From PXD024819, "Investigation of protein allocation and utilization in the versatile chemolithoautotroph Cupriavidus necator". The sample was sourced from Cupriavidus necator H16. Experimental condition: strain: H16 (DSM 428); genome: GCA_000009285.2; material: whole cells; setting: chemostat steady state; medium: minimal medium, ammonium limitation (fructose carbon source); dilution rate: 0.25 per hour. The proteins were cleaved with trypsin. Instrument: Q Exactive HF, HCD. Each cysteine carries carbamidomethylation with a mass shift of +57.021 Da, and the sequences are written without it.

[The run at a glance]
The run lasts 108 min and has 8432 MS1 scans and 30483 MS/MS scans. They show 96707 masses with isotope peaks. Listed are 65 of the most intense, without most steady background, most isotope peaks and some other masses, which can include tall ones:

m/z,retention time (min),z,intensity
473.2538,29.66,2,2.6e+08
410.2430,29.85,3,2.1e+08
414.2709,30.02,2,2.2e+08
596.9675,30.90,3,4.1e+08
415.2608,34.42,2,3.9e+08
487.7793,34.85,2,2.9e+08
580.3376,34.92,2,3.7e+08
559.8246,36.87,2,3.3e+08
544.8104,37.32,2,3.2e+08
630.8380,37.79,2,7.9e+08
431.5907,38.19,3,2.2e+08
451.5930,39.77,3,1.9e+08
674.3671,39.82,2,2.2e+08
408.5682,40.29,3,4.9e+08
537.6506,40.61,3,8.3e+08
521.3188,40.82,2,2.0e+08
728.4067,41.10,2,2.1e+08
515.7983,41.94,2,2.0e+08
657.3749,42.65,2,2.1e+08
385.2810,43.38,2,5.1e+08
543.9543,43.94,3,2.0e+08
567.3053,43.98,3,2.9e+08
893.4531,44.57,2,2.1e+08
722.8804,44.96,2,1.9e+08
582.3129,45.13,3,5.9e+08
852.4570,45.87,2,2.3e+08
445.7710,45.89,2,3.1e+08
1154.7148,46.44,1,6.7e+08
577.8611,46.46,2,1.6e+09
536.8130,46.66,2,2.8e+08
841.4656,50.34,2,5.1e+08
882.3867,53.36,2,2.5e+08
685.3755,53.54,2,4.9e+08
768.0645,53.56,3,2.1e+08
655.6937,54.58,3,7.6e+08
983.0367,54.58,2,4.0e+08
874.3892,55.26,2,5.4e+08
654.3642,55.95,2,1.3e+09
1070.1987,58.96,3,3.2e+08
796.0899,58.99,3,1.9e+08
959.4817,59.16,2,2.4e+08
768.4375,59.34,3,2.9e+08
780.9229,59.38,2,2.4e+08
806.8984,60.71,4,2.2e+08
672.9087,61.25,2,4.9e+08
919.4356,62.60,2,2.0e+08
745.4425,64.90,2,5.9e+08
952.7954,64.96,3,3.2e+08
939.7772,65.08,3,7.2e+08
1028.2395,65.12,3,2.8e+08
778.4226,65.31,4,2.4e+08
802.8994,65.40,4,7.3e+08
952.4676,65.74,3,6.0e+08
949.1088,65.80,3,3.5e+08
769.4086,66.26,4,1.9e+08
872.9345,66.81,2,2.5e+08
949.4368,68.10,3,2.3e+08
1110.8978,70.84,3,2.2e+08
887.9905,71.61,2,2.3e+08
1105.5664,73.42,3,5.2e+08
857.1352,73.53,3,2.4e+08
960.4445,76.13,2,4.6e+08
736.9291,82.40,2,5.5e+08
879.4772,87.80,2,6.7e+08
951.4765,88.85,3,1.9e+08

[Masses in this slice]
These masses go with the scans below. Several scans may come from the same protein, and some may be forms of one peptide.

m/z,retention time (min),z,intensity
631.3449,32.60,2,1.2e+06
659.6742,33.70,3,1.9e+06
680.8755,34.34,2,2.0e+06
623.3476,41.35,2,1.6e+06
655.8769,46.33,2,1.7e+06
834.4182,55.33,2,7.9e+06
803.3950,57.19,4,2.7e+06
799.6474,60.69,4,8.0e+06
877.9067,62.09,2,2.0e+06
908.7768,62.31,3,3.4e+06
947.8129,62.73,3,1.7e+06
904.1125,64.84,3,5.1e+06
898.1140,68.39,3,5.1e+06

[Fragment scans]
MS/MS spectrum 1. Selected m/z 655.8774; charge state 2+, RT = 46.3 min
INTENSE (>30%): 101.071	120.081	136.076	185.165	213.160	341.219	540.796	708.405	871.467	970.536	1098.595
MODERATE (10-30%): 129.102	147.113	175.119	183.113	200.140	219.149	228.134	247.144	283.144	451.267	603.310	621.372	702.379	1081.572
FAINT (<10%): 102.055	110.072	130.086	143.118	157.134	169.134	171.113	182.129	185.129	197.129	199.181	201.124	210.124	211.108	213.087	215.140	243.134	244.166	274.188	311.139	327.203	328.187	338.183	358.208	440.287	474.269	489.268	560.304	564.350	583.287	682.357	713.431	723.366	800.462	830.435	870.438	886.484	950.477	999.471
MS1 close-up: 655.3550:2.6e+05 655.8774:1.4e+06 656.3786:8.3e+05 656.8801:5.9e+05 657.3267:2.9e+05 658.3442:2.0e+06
Fragment matches: 175.119 y1 +R | 338.183 y2 +Y | 451.267 y3 +I | 564.350 y4 +L | 621.372 y5 +G | 708.405 y6 +S | 871.467 y7 +Y | 970.536 y8 +V | 1098.595 y9 +Q | 213.160 b2 +LV | 341.219 b3 +Q | 440.287 b4 +V | 1081.572 y9-NH3 | 540.796 y9-H2O++ | 185.165 a2 | 143.118 internal-GL-CO | 171.113 internal-GL | 200.140 internal-VQ-CO | 228.134 internal-VQ | 327.203 internal-VQV | 101.071 imm Q | 136.076 imm Y
Sequences that fit:
* LVQVYSGLIYR | secure

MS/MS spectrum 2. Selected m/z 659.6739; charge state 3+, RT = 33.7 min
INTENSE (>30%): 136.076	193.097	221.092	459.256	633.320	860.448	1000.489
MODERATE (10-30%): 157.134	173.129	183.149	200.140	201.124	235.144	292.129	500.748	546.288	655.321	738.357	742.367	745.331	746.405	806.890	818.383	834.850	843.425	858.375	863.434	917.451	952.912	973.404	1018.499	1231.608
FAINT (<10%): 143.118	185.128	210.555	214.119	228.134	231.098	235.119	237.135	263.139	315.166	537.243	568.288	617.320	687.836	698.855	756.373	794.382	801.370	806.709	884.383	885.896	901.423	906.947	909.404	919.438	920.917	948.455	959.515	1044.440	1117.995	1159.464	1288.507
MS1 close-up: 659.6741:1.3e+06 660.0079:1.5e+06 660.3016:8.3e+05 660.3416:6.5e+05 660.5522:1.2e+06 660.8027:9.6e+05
Fragment matches: 459.256 y4 | 546.288 y5 +S | 633.320 y6 +S | 746.405 y7 +I | 860.448 y8 +N | 959.515 y9 +V | 263.139 b2 +VY | 568.288 b5 +PHA | 655.321 b6 +S | 818.383 b7 +Y | 917.451 b8 +V | 1018.499 b9 +T | 1231.608 b11 +VN | 843.425 y8-NH3 | 1000.489 b9-H2O | 500.748 b9-H2O++ | 906.947 b17-H2O++ | 235.144 a2 | 173.129 internal-VT-CO | 200.140 internal-NI-CO | 201.124 internal-VT | 214.119 internal-VN | 228.134 internal-NI | 235.119 internal-PH | 315.166 internal-TVN | 136.076 imm Y
Sequences that fit:
* VYPHASYVTVNISSPNTK | secure

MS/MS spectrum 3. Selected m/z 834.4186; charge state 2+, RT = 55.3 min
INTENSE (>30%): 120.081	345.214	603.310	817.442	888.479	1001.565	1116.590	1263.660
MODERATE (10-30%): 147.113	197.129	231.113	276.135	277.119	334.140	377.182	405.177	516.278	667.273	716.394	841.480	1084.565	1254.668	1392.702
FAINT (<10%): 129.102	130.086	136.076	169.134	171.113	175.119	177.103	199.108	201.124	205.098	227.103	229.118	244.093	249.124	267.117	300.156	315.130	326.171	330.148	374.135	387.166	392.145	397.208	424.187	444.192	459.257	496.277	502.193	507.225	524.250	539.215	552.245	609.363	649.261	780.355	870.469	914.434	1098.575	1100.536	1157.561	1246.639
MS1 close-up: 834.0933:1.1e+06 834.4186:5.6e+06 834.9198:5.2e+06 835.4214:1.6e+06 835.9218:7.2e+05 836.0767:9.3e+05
Fragment matches: 147.113 y1 +K | 345.214 y3 +PT | 459.257 y4 +N | 516.278 y5 +G | 603.310 y6 +S | 716.394 y7 +L | 817.442 y8 +T | 888.479 y9 +A | 1001.565 y10 +I | 1116.590 y11 +D | 1263.660 y12 +F | 1392.702 y13 +E | 276.135 b3 +AGF | 405.177 b4 +E | 552.245 b5 +F | 667.273 b6 +D | 780.355 b7 +I | 129.102 y1-H2O | 130.086 y1-NH3 | 870.469 y9-H2O | 1098.575 y11-H2O | 1246.639 y12-NH3 | 387.166 b4-H2O | 649.261 b6-H2O | 377.182 a4 | 524.250 a5 | 171.113 internal-PT-CO | 177.103 internal-GF-CO | 199.108 internal-PT | 201.124 internal-LS | 205.098 internal-GF | 229.118 internal-DI | 249.124 internal-FE-CO | 277.119 internal-FE | 300.156 internal-DIA | 334.140 internal-GFE | 374.135 internal-EFD-H2O | 392.145 internal-EFD | 424.187 internal-FEF | 539.215 internal-FEFD | 120.081 imm F
Sequences that fit:
* AGFEFDIATLSGNPTK | secure

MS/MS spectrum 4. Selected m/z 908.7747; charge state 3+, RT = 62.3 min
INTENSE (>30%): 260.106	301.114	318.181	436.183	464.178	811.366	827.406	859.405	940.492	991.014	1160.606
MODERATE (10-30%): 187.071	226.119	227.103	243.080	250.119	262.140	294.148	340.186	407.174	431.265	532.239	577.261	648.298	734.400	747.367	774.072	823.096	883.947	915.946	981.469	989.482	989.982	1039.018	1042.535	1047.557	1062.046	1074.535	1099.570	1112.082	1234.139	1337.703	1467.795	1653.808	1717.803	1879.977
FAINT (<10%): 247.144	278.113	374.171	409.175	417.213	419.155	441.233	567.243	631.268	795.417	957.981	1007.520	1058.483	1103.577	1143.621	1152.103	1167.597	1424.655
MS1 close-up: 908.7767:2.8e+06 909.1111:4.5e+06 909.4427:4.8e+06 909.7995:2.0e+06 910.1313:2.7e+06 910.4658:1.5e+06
Fragment matches: 294.148 y2 +M[Oxidation]K | 409.175 y3 +D | 567.243 y5 +SA | 811.366 y7 +PF | 981.469 y9 +GL | 1717.803 y17 | 859.405 y17++ | 915.946 y18++ +I | 989.482 y19++ +F | 1039.018 y20++ +V | 1074.535 y21++ +A | 187.071 b2 +DA | 301.114 b3 +N | 464.178 b4 +Y | 577.261 b5 +I | 648.298 b6 +A | 747.367 b7 +V | 1007.520 b9 +FI | 1653.808 y17-CH4SO | 827.406 y17-CH4SO++ | 883.947 y18-CH4SO++ | 1042.535 y21-CH4SO++ | 631.268 b6-NH3 | 436.183 a4 | 318.181 internal-AVF | 431.265 internal-IAVF | 989.982 y19++ iso1
Sequences that fit:
* DANYIAVFIPGGHGALM[Oxidation]GLPFSADM[Oxidation]K | secure

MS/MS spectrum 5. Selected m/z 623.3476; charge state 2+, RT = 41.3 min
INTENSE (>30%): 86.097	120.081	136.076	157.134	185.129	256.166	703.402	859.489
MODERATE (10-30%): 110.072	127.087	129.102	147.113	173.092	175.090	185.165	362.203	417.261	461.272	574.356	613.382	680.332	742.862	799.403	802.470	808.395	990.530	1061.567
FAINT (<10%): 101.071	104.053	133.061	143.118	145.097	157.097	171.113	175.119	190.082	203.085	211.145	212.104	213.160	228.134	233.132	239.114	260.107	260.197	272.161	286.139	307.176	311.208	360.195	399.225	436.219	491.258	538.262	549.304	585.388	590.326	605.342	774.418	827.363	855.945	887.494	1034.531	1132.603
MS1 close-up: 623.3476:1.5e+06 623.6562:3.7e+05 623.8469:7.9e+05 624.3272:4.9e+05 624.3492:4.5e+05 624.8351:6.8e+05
Fragment matches: 147.113 y1 +K | 362.203 y3 +NT | 461.272 y4 +V | 574.356 y5 +I | 703.402 y6 +E | 802.470 y7 +V | 859.489 y8 +G | 990.530 y9 +M | 1061.567 y10 +A | 1132.603 y11 +A | 185.129 b2 +LA | 256.166 b3 +A | 129.102 y1-H2O | 157.134 a2 | 157.097 internal-GV | 175.090 internal-AM-CO | 185.165 internal-IV-CO | 203.085 internal-AM | 213.160 internal-IV | 260.107 internal-AMG | 286.139 internal-GVE | 399.225 internal-GVEI | 86.097 imm L/I | 104.053 imm M
Sequences that fit:
* LAAMGVEIVNTK | secure

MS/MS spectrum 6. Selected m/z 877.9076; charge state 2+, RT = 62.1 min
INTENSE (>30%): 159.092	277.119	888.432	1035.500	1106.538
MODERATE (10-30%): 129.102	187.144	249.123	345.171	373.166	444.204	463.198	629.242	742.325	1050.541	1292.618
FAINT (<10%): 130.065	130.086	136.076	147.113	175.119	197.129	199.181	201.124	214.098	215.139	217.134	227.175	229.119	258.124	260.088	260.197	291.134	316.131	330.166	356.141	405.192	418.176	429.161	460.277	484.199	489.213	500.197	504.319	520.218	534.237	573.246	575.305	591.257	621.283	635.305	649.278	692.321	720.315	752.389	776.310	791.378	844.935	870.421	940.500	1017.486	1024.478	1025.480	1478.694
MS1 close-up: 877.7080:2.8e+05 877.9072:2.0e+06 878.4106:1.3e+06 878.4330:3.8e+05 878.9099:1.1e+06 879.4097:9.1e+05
Fragment matches: 147.113 y1 +K | 260.197 y2 +I | 460.277 y4 +AE | 575.305 y5 +D | 791.378 y7 +SE | 888.432 y8 +P | 1035.500 y9 +F | 1106.538 y10 +A | 1292.618 y11 +W | 1478.694 y12 +W | 277.119 b2 +FE | 463.198 b3 +W | 649.278 b4 +W | 720.315 b5 +A | 129.102 y1-H2O | 130.086 y1-NH3 | 870.421 y8-H2O | 1017.486 y9-H2O | 249.123 a2 | 621.283 a4 | 692.321 a5 | 258.124 internal-WA | 316.131 internal-EW | 345.171 internal-WW-CO | 373.166 internal-WW | 405.192 internal-WAF | 429.161 internal-PSED | 444.204 internal-WWA | 500.197 internal-PSEDA | 573.246 internal-EWWA | 629.242 internal-PSEDAE | 159.092 imm W
Sequences that fit:
* FEWWAFPSEDAEIK | secure

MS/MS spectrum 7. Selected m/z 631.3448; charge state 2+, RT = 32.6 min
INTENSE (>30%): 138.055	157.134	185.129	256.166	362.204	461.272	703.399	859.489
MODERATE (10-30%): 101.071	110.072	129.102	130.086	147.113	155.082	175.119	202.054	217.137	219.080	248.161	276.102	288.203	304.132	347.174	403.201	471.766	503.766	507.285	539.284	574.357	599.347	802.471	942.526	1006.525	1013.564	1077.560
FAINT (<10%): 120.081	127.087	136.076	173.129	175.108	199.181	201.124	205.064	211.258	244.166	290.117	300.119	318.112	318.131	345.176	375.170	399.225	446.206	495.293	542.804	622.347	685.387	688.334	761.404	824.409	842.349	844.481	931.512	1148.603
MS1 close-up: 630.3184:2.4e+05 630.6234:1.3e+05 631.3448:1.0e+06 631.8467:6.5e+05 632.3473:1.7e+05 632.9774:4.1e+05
Relative to scan 5, the neutral mass is about 15.99 Da heavier. Shared peaks include that scan's b3, y1, y3, y4, y5, y6, y7 and y8. Shifted by that mass: scan 5's y9 to 1006.525, y10 to 1077.560, y11 to 1148.603.
Fragment matches: 147.113 y1 +K | 248.161 y2 +T | 362.204 y3 +N | 461.272 y4 +V | 574.357 y5 +I | 703.399 y6 +E | 802.471 y7 +V | 859.489 y8 +G | 1006.525 y9 +M[Oxidation] | 503.766 y9++ | 1077.560 y10 +A | 539.284 y10++ | 1148.603 y11 +A | 185.129 b2 +LA | 256.166 b3 +A | 403.201 b4 +M[Oxidation] | 688.334 b7 +GVE | 129.102 y1-H2O | 130.086 y1-NH3 | 345.176 y3-NH3 | 685.387 y6-H2O | 942.526 y9-CH4SO | 471.766 y9-CH4SO++ | 1013.564 y10-CH4SO | 507.285 y10-CH4SO++ | 495.293 b6-CH4SO | 157.134 a2 | 599.347 p-CH4SO++ | 205.064 internal-M[Oxidation]G | 219.080 internal-AM[Oxidation] | 276.102 internal-AM[Oxidation]G | 290.117 internal-AAM[Oxidation] | 304.132 internal-M[Oxidation]GV | 375.170 internal-AM[Oxidation]GV | 399.225 internal-GVEI
Sequences that fit:
* LAAM[Oxidation]GVEIVNTK | secure

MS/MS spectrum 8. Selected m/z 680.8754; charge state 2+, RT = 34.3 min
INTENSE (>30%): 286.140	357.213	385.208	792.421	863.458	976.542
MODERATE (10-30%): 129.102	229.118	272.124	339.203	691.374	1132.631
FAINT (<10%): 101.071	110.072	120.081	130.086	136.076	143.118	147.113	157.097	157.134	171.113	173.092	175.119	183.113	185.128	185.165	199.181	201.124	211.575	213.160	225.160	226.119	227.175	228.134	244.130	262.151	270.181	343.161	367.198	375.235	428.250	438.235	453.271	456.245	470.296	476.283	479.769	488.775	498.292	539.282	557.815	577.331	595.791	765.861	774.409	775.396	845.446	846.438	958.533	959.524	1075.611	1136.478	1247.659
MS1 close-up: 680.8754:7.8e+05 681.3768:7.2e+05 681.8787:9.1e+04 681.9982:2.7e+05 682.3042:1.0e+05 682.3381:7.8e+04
Fragment matches: 175.119 y1 +R | 262.151 y2 +S | 375.235 y3 +I | 476.283 y4 +T | 577.331 y5 +T | 691.374 y6 +N | 792.421 y7 +T | 863.458 y8 +A | 976.542 y9 +I | 488.775 y9++ | 1075.611 y10 +V | 1132.631 y11 +G | 1247.659 y12 +D | 229.118 b2 +ID | 286.140 b3 +G | 385.208 b4 +V | 498.292 b5 +I | 774.409 y7-H2O | 775.396 y7-NH3 | 845.446 y8-H2O | 846.438 y8-NH3 | 958.533 y9-H2O | 959.524 y9-NH3 | 479.769 y9-H2O++ | 557.815 y11-H2O++ | 367.198 b4-H2O | 201.124 a2 | 357.213 a4 | 470.296 a5 | 129.102 internal-GV-CO | 157.097 internal-GV | 157.134 internal-IA-CO | 173.092 internal-AT | 185.128 internal-IA | 185.165 internal-VI-CO | 213.160 internal-VI | 270.181 internal-GVI | 272.124 internal-DGV
Sequences that fit:
* IDGVIATNTTISR | secure

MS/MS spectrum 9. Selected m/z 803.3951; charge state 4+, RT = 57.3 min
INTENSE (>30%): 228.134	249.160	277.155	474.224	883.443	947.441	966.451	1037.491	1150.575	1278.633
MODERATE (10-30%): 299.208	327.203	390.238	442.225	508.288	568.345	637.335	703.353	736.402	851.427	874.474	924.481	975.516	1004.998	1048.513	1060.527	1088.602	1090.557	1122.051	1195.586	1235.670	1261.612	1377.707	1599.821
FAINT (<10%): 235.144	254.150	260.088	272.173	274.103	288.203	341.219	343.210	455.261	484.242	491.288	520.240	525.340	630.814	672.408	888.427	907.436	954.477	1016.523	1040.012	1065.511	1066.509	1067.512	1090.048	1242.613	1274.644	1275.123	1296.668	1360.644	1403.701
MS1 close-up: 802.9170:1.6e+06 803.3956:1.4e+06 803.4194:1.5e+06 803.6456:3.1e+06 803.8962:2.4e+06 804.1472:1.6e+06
Fragment matches: 703.353 y5 | 947.441 y7 +PM[Oxidation] | 474.224 y7++ | 1060.527 y8 +L | 1403.701 y11 +ETL | 1599.821 y13 +PV | 954.477 y16++ +GNH | 1004.998 y17++ +T | 1048.513 y18++ +S | 1122.051 y19++ +F | 1195.586 y20++ +F | 888.427 y23+++ +N[Deamidated]GT | 907.436 y24+++ +G | 277.155 b2 +YL | 390.238 b3 +L | 491.288 b4 +T | 1360.644 b13 | 883.443 y7-CH4SO | 442.225 y7-CH4SO++ | 1016.523 y18-CH4SO++ | 1040.012 y18-NH3++ | 1090.048 y19-CH4SO++ | 1067.512 b20-NH3++ | 249.160 a2 | 274.103 internal-TGN[Deamidated] | 1090.557 y19-CH4SO++ iso1
Sequences that fit:
* YLLTGN[Deamidated]GTFFSTGNHPVETLLPM[Oxidation]YHLDR | probable

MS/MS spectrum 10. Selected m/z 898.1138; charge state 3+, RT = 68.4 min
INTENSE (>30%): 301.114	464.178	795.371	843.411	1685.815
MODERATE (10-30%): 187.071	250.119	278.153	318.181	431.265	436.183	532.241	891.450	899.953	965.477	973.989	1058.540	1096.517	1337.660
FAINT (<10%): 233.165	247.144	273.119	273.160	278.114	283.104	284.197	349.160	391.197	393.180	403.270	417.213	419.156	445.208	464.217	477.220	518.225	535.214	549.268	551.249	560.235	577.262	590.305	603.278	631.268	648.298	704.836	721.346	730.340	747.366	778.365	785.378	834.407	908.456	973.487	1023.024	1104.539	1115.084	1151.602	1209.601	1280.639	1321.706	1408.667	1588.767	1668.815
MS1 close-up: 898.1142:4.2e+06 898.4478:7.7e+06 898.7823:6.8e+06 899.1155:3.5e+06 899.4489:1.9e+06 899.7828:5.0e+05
Against scan 4, the neutral mass is about 31.98 Da lighter. Recurring here: scan 4's b2, b3, b4, b5, b6 and b7. Moved by the same mass, divided by the ion's charge: that scan's y17 to 1685.815, y17++ to 843.411, y18++ to 899.953, y19++ to 973.487, y20++ to 1023.024.
Fragment matches: 278.153 y2 +MK | 393.180 y3 +D | 464.217 y4 +A | 551.249 y5 +S | 795.371 y7 +PF | 908.456 y8 +L | 965.477 y9 +G | 1096.517 y10 +M | 1209.601 y11 +L | 1280.639 y12 +A | 1337.660 y13 +G | 1588.767 y16 +GGH | 1685.815 y17 +P | 843.411 y17++ | 899.953 y18++ +I | 973.487 y19++ +F | 1023.024 y20++ +V | 1058.540 y21++ +A | 187.071 b2 +DA | 301.114 b3 +N | 464.178 b4 +Y | 577.262 b5 +I | 648.298 b6 +A | 747.366 b7 +V | 834.407 y17-H2O++ | 283.104 b3-H2O | 560.235 b5-NH3 | 631.268 b6-NH3 | 730.340 b7-NH3 | 273.119 a3 | 436.183 a4 | 549.268 a5 | 247.144 internal-VF | 250.119 internal-NY-CO | 278.114 internal-NY | 284.197 internal-IAV | 318.181 internal-AVF | 349.160 internal-PGGH | 391.197 internal-NYI | 431.265 internal-IAVF | 477.220 internal-PGGHGA | 518.225 internal-PFSAD | 973.989 y19++ iso1
Sequences that fit:
* DANYIAVFIPGGHGALMGLPFSADMK | secure

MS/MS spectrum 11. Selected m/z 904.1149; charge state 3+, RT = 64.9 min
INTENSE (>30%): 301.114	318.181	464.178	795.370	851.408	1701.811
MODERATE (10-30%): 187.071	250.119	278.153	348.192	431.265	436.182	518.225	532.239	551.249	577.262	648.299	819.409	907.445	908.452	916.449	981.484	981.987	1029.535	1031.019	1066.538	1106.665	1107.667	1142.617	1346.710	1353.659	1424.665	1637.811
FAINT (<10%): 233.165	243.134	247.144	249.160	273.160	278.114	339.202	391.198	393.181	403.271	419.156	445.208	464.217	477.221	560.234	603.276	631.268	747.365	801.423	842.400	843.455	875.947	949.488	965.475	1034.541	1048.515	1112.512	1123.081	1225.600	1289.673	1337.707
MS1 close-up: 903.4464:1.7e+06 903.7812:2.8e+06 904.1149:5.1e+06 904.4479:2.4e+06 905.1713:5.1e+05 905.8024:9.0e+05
Fragment matches: 278.153 y2 +MK | 393.181 y3 +D | 464.217 y4 +A | 551.249 y5 +S | 795.370 y7 +PF | 908.452 y8 +L | 965.475 y9 +G | 1112.512 y10 +M[Oxidation] | 1225.600 y11 +L | 1353.659 y13 +GA | 1701.811 y17 | 851.408 y17++ | 981.484 y19++ +FI | 1031.019 y20++ +V | 1066.538 y21++ +A | 187.071 b2 +DA | 301.114 b3 +N | 464.178 b4 +Y | 577.262 b5 +I | 648.299 b6 +A | 747.365 b7 +V | 1048.515 y10-CH4SO | 1637.811 y17-CH4SO | 819.409 y17-CH4SO++ | 842.400 y17-H2O++ | 949.488 y19-CH4SO++ | 1034.541 y21-CH4SO++ | 560.234 b5-NH3 | 631.268 b6-NH3 | 436.182 a4 | 247.144 internal-VF | 250.119 internal-NY-CO | 278.114 internal-NY | 318.181 internal-AVF | 348.192 internal-YIA | 391.198 internal-NYI | 431.265 internal-IAVF | 477.221 internal-PGGHGA | 518.225 internal-PFSAD | 981.987 y19++ iso1
Sequences that fit:
* DANYIAVFIPGGHGALM[Oxidation]GLPFSADMK at M+2 | secure

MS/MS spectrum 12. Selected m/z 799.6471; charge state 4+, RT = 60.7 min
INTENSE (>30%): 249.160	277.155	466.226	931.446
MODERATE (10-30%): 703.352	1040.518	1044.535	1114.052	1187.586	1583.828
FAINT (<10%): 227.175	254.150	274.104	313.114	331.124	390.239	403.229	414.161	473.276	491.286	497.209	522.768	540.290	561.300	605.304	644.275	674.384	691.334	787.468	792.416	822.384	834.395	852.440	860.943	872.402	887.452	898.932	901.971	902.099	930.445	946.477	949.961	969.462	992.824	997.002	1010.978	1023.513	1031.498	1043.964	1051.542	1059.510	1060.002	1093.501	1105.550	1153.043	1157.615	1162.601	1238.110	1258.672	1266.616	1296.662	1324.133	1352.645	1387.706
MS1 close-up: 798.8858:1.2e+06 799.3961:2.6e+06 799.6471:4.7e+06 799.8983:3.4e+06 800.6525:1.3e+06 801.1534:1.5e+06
Fragment matches: 403.229 y3 +LDR | 540.290 y4 +H | 703.352 y5 +Y | 834.395 y6 +M | 931.446 y7 +P | 466.226 y7++ | 1044.535 y8 +L | 522.768 y8++ | 1157.615 y9 +L | 1258.672 y10 +T | 1387.706 y11 +E | 1583.828 y13 +PV | 792.416 y13++ | 860.943 y14++ +H | 946.477 y16++ +GN | 997.002 y17++ +T | 1040.518 y18++ +S | 1114.052 y19++ +F | 1187.586 y20++ +F | 1238.110 y21++ +T | 1266.616 y22++ +G | 1324.133 y23++ +N[Deamidated] | 1352.645 y24++ +G | 902.099 y24+++ | 277.155 b2 +YL | 390.239 b3 +L | 491.286 b4 +T | 852.440 y14-NH3++ | 473.276 b4-H2O | 249.160 a2 | 227.175 internal-LL | 274.104 internal-TGN[Deamidated] | 331.124 internal-TGN[Deamidated]G
Sequences that fit:
* YLLTGN[Deamidated]GTFFSTGNHPVETLLPMYHLDR at M+1 | probable

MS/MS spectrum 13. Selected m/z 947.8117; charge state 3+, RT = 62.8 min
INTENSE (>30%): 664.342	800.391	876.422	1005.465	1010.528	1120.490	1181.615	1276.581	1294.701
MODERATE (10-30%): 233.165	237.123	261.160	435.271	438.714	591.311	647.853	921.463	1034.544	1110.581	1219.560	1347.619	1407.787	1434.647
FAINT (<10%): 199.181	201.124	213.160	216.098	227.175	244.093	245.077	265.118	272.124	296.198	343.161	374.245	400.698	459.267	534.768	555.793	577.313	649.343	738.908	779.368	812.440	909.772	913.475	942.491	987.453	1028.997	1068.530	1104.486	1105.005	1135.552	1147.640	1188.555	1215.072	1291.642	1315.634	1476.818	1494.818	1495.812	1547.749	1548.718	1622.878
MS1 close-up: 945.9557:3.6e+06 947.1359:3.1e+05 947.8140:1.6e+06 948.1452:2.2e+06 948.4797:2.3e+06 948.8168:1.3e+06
Fragment matches: 435.271 y3 +LFR | 664.342 y6 +GGD | 779.368 y7 +N[Deamidated] | 876.422 y8 +P | 438.714 y8++ | 1005.465 y9 +E | 1120.490 y10 +D | 1219.560 y11 +V | 1276.581 y12 +G | 1347.619 y13 +A | 1434.647 y14 +S | 1547.749 y15 +L | 261.160 b2 +FI | 374.245 b3 +I | 942.491 b8 | 1110.581 b10 +PA | 555.793 b10++ | 1181.615 b11 +A | 591.311 b11++ | 1294.701 b12 +L | 647.853 b12++ | 1407.787 b13 +L | 1494.818 b14 +S | 1622.878 b16 +AG | 987.453 y9-H2O | 1476.818 b14-H2O | 738.908 b14-H2O++ | 233.165 a2 | 199.181 internal-II-CO | 201.124 internal-LS | 216.098 internal-SAG | 227.175 internal-II | 245.077 internal-DE | 272.124 internal-GVD | 343.161 internal-AGVD | 1495.812 b14 iso1
Sequences that fit:
* FIITLCHGPAALLSAGVDEPN[Deamidated]GGDLFR | secure

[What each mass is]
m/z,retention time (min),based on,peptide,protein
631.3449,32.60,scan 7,LAAM[Oxidation]GVEIVNTK,hchA
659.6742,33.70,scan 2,VYPHASYVTVNISSPNTK,pyrD
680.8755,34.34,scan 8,IDGVIATNTTISR,pyrD
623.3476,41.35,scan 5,LAAMGVEIVNTK,hchA
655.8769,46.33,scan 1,LVQVYSGLIYR,pyrD
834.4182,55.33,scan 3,AGFEFDIATLSGNPTK,hchA
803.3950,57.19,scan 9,YLLTGN[Deamidated]GTFFSTGNHPVETLLPM[Oxidation]YHLDR,hchA
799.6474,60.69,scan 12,YLLTGN[Deamidated]GTFFSTGNHPVETLLPMYHLDR at M+1,hchA
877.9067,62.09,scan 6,FEWWAFPSEDAEIK,hchA
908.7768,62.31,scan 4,DANYIAVFIPGGHGALM[Oxidation]GLPFSADM[Oxidation]K,hchA
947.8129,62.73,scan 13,FIITLCHGPAALLSAGVDEPN[Deamidated]GGDLFR,hchA
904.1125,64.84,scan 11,DANYIAVFIPGGHGALM[Oxidation]GLPFSADMK at M+2,hchA
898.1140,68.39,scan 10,DANYIAVFIPGGHGALMGLPFSADMK,hchA

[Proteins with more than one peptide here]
- Scans 1, 2 and 8: 3 peptides of Dihydroorotate dehydrogenase (quinone) (pyrD, Q0KBT4). These scans cover residues 168-185, 245-257 and 320-330 of its 344 residues.
- Scans 3, 4, 5, 6, 7, 9, 10, 11, 12 and 13: 6 peptides of Protein deglycase HchA (hchA, Q0K1I7). These scans cover residues 62-119, 145-170, 182-208 and 241-252 of its 293 residues.